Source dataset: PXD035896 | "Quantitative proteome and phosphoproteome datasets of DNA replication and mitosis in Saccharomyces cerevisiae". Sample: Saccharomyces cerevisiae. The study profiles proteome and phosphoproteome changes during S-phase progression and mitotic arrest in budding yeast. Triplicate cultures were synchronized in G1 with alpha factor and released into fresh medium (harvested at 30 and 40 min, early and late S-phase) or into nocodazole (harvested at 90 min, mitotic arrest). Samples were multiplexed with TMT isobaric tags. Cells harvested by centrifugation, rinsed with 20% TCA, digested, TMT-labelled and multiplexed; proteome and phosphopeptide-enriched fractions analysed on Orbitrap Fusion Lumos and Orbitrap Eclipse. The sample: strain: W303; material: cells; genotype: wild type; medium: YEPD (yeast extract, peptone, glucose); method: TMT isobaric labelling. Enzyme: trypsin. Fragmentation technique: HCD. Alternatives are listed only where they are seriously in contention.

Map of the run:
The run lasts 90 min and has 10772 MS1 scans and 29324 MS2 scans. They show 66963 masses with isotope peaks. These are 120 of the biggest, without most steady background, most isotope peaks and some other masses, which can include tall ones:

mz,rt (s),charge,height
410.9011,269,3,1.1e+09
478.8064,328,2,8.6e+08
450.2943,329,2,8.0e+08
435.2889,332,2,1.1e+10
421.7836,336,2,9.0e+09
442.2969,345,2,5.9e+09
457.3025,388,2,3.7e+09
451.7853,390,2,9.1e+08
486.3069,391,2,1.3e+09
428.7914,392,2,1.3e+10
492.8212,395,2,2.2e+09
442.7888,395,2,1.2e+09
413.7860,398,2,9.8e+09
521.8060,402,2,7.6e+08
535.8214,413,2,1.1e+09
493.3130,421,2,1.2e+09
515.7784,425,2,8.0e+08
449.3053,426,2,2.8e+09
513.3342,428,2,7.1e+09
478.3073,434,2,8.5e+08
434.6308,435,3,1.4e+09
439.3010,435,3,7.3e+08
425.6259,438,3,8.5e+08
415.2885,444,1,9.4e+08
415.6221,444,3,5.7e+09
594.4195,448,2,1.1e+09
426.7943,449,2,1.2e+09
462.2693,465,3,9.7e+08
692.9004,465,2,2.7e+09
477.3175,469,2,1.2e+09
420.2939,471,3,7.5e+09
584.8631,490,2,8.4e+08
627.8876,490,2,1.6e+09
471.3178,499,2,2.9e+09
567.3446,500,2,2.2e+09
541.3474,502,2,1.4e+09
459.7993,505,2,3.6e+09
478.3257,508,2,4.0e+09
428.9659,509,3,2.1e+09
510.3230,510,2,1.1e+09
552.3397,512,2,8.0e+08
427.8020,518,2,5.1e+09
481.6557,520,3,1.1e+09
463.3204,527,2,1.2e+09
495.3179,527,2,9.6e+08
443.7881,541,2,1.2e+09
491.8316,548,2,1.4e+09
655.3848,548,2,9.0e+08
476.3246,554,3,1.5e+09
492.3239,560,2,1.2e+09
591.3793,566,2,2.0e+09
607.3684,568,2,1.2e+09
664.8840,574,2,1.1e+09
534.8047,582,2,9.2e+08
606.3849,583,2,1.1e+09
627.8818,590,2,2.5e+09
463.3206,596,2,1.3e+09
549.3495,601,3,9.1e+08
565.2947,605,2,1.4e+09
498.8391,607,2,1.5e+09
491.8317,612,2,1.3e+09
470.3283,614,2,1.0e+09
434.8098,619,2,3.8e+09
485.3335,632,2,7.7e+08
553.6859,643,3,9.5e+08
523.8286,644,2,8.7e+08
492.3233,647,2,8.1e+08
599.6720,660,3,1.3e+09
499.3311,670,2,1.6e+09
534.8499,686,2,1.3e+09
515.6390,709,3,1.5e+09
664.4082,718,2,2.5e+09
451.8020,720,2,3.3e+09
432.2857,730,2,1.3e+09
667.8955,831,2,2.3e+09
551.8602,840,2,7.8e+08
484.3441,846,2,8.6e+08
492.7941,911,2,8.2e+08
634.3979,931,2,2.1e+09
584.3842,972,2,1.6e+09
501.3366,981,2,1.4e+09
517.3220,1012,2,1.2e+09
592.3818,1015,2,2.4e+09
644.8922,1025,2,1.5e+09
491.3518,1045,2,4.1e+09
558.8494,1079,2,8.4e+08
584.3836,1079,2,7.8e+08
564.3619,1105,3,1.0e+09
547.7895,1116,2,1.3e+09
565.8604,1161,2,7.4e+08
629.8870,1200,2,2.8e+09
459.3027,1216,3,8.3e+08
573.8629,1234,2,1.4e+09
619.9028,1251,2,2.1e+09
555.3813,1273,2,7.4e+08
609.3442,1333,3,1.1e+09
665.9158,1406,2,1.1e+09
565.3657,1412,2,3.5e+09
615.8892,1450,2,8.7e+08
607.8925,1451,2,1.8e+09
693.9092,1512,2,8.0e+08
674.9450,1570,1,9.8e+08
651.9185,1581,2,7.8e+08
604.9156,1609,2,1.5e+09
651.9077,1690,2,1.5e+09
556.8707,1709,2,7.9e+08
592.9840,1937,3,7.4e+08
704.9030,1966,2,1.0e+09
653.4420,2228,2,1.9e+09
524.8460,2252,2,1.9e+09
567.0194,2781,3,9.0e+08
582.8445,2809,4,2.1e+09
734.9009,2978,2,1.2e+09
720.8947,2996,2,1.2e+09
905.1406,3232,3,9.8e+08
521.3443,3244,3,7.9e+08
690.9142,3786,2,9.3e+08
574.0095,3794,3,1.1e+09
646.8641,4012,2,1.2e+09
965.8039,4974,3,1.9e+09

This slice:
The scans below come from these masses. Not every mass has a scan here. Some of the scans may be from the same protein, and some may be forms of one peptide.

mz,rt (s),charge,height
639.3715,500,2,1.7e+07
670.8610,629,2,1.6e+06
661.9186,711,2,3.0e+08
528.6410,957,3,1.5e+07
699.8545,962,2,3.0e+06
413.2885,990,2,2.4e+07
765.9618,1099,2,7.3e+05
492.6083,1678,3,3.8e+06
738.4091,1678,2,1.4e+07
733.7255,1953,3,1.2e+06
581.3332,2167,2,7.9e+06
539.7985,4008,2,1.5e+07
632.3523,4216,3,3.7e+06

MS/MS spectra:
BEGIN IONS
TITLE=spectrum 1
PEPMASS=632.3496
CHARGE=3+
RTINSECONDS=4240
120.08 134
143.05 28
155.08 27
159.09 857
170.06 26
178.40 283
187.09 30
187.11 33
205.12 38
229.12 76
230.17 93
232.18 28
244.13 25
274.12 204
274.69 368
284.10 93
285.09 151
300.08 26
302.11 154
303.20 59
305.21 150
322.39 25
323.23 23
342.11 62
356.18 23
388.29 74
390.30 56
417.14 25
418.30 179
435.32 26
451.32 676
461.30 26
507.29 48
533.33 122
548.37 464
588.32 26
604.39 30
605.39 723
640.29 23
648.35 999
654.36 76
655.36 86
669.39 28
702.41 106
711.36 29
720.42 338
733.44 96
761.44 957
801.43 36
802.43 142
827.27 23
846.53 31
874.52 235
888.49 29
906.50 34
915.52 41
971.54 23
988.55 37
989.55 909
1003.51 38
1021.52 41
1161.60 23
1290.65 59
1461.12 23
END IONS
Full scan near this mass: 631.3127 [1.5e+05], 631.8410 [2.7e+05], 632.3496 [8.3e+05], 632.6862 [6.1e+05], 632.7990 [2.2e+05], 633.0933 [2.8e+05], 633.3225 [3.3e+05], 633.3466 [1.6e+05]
Rank 1: (+304.21)-IDDLLDWDGPK(+304.21) - confident, 99%
Protein: Epsin-5 (ENT5, Q03769)
Fragment matches: 451.32 = y(1); 548.37 = y(2); 274.69 = y(2)^2+; 605.39 = y(3); 303.20 = y(3)^2+; 720.42 = y(4); 906.50 = y(5); 1021.52 = y(6); 418.30 = b(1); 533.33 = b(2); 648.35 = b(3); 761.44 = b(4); 874.52 = b(5); 989.55 = b(6); 1290.65 = b(8); 702.41 = y(4)-H2O; 888.49 = y(5)-H2O; 1003.51 = y(6)-H2O; 971.54 = b(6)-H2O; 390.30 = a(1); 733.44 = a(4); 846.53 = a(5); 155.08 = GP internal; 229.12 = DL internal; 274.12 = DW-CO internal; 302.11 = DW internal; 417.14 = DWD internal; 159.09 = imm. W; 305.21 = cleaved tag

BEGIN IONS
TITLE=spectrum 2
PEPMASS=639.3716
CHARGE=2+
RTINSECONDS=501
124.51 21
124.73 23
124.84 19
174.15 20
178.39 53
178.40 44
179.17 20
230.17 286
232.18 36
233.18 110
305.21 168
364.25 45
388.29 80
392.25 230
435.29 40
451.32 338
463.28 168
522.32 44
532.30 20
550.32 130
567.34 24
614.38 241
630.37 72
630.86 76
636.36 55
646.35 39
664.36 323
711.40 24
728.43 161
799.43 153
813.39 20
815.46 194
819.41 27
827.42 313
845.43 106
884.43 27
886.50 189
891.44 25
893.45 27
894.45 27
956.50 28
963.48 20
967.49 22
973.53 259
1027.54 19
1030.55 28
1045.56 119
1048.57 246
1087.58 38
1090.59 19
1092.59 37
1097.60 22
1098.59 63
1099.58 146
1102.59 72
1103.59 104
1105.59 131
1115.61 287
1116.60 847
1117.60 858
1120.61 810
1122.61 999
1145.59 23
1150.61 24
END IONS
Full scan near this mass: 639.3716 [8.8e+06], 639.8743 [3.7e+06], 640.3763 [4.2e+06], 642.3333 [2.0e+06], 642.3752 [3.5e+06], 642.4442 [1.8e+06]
Rank 1: (+304.21)-SASGGYK(+304.21) - leaning, 65%; or (+304.21)-SASGYGK(+304.21) - doubtful, 10%; or something else - doubtful, 25%
Fragment matches under the best match: 451.32 = y(1); 614.38 = y(2); 728.43 = y(4); 815.46 = y(5); 886.50 = y(6); 392.25 = b(1); 463.28 = b(2); 550.32 = b(3); 664.36 = b(5); 827.42 = b(6); 711.40 = y(4)-NH3; 532.30 = b(3)-H2O; 646.35 = b(5)-H2O; 364.25 = a(1); 435.29 = a(2); 522.32 = a(3); 636.36 = a(5); 799.43 = a(6); 630.37 = prec-H2O^2+; 630.86 = prec-NH3^2+; 305.21 = cleaved tag

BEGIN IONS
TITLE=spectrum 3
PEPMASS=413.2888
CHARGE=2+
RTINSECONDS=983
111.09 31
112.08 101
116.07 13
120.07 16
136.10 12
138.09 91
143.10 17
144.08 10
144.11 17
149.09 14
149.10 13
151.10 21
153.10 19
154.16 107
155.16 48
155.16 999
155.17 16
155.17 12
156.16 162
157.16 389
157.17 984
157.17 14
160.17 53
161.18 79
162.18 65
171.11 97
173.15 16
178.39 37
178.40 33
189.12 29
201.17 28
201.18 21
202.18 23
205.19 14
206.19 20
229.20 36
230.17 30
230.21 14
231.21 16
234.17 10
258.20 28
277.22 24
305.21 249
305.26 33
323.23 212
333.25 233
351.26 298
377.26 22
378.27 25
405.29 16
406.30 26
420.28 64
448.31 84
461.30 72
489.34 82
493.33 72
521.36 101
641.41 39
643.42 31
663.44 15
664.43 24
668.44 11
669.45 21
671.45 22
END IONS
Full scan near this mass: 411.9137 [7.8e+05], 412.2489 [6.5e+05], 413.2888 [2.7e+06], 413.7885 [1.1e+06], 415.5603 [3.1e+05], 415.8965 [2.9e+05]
Rank 1: no confident match

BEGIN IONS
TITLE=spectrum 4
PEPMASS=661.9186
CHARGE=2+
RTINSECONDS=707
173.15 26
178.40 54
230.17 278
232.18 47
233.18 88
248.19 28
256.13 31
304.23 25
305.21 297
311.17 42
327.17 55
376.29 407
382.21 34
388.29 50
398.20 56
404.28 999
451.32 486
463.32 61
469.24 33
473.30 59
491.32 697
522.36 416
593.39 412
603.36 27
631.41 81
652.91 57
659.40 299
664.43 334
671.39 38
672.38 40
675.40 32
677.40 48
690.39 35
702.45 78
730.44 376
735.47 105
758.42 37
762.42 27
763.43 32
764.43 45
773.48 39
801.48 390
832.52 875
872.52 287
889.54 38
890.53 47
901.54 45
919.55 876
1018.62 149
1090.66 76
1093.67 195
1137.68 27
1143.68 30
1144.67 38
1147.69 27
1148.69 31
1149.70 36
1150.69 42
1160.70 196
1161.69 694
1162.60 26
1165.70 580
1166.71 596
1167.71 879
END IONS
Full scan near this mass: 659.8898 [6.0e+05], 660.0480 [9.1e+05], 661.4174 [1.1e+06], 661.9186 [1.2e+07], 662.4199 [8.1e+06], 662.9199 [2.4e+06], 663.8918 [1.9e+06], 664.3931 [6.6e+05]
Rank 1: (+304.21)-VSPAAAAK(+304.21) - confident, 99%
Protein: Small ribosomal subunit protein eS26B (RPS26B, P39939)
Fragment matches: 451.32 = y(1); 522.36 = y(2); 593.39 = y(3); 664.43 = y(4); 735.47 = y(5); 832.52 = y(6); 919.55 = y(7); 404.28 = b(1); 491.32 = b(2); 659.40 = b(4); 730.44 = b(5); 801.48 = b(6); 872.52 = b(7); 901.54 = y(7)-H2O; 473.30 = b(2)-H2O; 376.29 = a(1); 463.32 = a(2); 631.41 = a(4); 702.45 = a(5); 773.48 = a(6); 652.91 = prec-H2O^2+; 256.13 = SPA internal; 311.17 = PAAA internal; 327.17 = SPAA internal; 382.21 = PAAAA internal; 305.21 = cleaved tag

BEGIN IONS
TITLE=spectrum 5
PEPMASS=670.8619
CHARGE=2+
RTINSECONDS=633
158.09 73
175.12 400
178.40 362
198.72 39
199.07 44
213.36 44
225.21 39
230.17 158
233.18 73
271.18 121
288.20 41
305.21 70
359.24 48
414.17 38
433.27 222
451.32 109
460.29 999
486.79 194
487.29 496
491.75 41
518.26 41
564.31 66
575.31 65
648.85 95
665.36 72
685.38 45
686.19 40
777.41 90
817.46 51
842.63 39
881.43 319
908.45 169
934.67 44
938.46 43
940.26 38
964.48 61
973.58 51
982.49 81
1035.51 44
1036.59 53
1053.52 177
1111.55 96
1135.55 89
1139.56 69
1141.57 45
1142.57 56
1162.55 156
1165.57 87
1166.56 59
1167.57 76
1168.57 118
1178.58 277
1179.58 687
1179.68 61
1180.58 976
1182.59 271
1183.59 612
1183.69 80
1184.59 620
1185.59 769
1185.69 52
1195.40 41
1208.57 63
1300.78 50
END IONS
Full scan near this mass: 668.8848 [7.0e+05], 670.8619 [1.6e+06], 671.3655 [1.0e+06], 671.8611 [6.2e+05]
Rank 1: (+304.21)-QMTTDTAIR - confident, 99%
Protein: Protein arginine N-methyltransferase SFM1 (SFM1, Q12314)
Fragment matches: 175.12 = y(1); 288.20 = y(2); 359.24 = y(3); 460.29 = y(4); 575.31 = y(5); 777.41 = y(7); 908.45 = y(8); 433.27 = b(1); 564.31 = b(2); 665.36 = b(3); 881.43 = b(5); 982.49 = b(6); 1053.52 = b(7); 158.09 = y(1)-NH3; 271.18 = y(2)-NH3; 964.48 = b(6)-H2O; 1035.51 = b(7)-H2O; 305.21 = cleaved tag

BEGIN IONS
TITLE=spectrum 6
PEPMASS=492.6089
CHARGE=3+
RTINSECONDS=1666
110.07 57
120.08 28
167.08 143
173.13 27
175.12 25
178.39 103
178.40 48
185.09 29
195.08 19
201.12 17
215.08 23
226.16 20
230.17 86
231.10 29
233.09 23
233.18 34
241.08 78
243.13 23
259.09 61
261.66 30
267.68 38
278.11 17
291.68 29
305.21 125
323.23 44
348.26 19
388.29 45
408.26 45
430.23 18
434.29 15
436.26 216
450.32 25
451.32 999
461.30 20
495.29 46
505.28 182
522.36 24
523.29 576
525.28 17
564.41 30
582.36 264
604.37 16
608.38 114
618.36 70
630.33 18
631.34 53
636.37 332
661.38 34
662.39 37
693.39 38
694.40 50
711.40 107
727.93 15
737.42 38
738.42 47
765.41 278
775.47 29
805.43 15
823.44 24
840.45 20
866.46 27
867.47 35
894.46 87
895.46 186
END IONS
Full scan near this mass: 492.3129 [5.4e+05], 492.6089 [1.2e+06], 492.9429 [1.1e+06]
Rank 1: (+304.21)-MSLEEMK(+304.21) - confident, 99%
Protein: High temperature lethal protein 1 (HTL1, Q9URQ5)
Fragment matches: 451.32 = y(1); 226.16 = y(1)^2+; 582.36 = y(2); 291.68 = y(2)^2+; 711.40 = y(3); 840.45 = y(4); 436.26 = b(1); 523.29 = b(2); 636.37 = b(3); 765.41 = b(4); 894.46 = b(5); 434.29 = y(1)-NH3; 693.39 = y(3)-H2O; 505.28 = b(2)-H2O; 618.36 = b(3)-H2O; 408.26 = a(1); 495.29 = a(2); 608.38 = a(3); 737.42 = a(4); 866.46 = a(5); 173.13 = SL-CO internal; 201.12 = SL internal; 231.10 = EE-CO internal; 241.08 = EE-H2O internal; 243.13 = LE internal; 259.09 = EE internal; 305.21 = cleaved tag

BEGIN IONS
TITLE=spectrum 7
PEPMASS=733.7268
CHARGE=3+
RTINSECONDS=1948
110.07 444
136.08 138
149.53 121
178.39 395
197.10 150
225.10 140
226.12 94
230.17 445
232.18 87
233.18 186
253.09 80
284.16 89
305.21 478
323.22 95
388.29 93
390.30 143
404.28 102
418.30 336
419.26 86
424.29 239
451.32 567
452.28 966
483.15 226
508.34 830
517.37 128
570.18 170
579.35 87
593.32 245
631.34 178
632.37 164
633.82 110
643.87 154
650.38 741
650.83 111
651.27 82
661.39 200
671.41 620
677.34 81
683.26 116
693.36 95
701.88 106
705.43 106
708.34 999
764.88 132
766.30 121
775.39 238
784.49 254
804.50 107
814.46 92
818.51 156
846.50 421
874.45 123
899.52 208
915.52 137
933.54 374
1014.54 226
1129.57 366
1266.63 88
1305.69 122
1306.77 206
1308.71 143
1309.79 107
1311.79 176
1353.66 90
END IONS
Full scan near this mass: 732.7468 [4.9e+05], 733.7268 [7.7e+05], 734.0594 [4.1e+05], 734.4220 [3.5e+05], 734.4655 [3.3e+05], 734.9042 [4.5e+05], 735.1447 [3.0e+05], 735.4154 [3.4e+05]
Rank 1: unassigned

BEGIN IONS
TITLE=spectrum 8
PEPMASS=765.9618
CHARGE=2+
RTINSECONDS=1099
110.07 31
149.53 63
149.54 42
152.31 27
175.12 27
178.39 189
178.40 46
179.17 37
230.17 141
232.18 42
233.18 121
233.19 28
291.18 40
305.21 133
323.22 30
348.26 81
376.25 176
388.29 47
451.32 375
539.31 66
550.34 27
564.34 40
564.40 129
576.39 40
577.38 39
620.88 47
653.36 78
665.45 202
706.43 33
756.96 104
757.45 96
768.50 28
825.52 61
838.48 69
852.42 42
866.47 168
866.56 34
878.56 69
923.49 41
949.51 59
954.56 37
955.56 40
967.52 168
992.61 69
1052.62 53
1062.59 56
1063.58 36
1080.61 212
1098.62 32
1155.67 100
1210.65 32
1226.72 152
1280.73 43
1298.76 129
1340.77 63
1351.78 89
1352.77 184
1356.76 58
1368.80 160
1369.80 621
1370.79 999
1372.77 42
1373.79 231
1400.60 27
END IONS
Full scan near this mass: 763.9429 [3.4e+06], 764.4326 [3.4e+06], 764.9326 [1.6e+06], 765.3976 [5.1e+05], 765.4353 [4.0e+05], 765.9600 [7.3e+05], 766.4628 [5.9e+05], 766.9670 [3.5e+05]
Rank 1: (+304.21)-AYNNVTLK(+304.21) - confident, 99%
Protein: High temperature lethal protein 1 (HTL1, Q9URQ5)
Fragment matches: 451.32 = y(1); 564.40 = y(2); 665.45 = y(3); 878.56 = y(5); 992.61 = y(6); 1155.67 = y(7); 376.25 = b(1); 539.31 = b(2); 653.36 = b(3); 866.47 = b(5); 967.52 = b(6); 1080.61 = b(7); 949.51 = b(6)-H2O; 1062.59 = b(7)-H2O; 1063.58 = b(7)-NH3; 348.26 = a(1); 838.48 = a(5); 756.96 = prec-H2O^2+; 757.45 = prec-NH3^2+; 305.21 = cleaved tag

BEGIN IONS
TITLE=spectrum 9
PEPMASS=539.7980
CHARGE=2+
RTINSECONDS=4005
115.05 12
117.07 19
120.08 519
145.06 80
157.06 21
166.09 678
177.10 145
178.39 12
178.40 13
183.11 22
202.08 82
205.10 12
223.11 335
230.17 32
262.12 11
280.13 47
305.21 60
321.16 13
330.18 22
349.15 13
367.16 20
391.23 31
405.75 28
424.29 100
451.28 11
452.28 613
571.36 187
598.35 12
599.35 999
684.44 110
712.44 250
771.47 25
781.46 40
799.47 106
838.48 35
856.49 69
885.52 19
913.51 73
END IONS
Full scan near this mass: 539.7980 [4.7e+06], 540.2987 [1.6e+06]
Rank 1: (+304.21)-FFISGGF - confident, 99%
Protein: ATP synthase subunit delta, mitochondrial (ATP16, Q12165)
Fragment matches: 166.09 = y(1); 223.11 = y(2); 280.13 = y(3); 367.16 = y(4); 452.28 = b(1); 599.35 = b(2); 712.44 = b(3); 799.47 = b(4); 856.49 = b(5); 913.51 = b(6); 205.10 = y(2)-H2O; 262.12 = y(3)-H2O; 349.15 = y(4)-H2O; 781.46 = b(4)-H2O; 838.48 = b(5)-H2O; 424.29 = a(1); 571.36 = a(2); 684.44 = a(3); 771.47 = a(4); 885.52 = a(6); 115.05 = GG internal; 117.07 = SG-CO internal; 145.06 = SG internal; 202.08 = SGG internal; 120.08 = imm. F; 305.21 = cleaved tag

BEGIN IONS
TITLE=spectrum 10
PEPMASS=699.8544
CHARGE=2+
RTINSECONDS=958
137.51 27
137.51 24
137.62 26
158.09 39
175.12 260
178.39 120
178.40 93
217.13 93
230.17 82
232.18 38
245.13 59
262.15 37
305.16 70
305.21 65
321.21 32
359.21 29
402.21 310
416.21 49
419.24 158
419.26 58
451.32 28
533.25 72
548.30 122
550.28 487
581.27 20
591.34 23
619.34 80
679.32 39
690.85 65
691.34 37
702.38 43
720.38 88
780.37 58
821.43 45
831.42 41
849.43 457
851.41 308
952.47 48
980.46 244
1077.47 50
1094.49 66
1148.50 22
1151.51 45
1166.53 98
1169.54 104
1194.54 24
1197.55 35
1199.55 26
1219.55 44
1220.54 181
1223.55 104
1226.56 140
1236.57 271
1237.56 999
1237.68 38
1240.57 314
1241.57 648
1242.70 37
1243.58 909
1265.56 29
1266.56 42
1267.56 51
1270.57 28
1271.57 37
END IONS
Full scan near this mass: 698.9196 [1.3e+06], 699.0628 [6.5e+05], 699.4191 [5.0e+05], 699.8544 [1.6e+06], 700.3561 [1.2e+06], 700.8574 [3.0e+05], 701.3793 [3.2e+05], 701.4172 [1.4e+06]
Rank 1: (+304.21)-NEATEMPFR - confident, 99%
Protein: Protein arginine N-methyltransferase SFM1 (SFM1, Q12314)
Fragment matches: 175.12 = y(1); 419.24 = y(3); 550.28 = y(4); 679.32 = y(5); 780.37 = y(6); 851.41 = y(7); 419.26 = b(1); 548.30 = b(2); 619.34 = b(3); 720.38 = b(4); 849.43 = b(5); 980.46 = b(6); 158.09 = y(1)-NH3; 305.16 = y(2)-NH3; 402.21 = y(3)-NH3; 533.25 = y(4)-NH3; 702.38 = b(4)-H2O; 831.42 = b(5)-H2O; 591.34 = a(3); 821.43 = a(5); 952.47 = a(6); 690.85 = prec-H2O^2+; 691.34 = prec-NH3^2+; 305.21 = cleaved tag

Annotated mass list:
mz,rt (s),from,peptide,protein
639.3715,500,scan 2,(+304.21)-SASGGYK(+304.21) (uncertain),-
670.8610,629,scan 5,(+304.21)-QMTTDTAIR,SFM1
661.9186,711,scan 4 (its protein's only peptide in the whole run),(+304.21)-VSPAAAAK(+304.21),RPS26B (rests on one peptide)
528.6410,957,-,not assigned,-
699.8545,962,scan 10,(+304.21)-NEATEMPFR,SFM1
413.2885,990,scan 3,not assigned,-
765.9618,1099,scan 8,(+304.21)-AYNNVTLK(+304.21),HTL1
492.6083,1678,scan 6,(+304.21)-MSLEEMK(+304.21),HTL1
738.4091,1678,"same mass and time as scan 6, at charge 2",(+304.21)-MSLEEMK(+304.21),HTL1
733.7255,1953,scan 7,not assigned,-
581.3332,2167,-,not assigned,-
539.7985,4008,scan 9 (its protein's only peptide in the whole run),(+304.21)-FFISGGF,ATP16 (rests on one peptide)
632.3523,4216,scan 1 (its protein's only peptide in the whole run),(+304.21)-IDDLLDWDGPK(+304.21),ENT5 (rests on one peptide)

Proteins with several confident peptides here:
- Scans 5 and 10: 2 peptides of Protein arginine N-methyltransferase SFM1 (SFM1, Q12314). These scans cover residues 137-145 and 173-181 of its 213 residues.
- Scans 6 and 8: 2 peptides of High temperature lethal protein 1 (HTL1, Q9URQ5). These scans cover residues 15-22 and 60-66 of its 78 residues.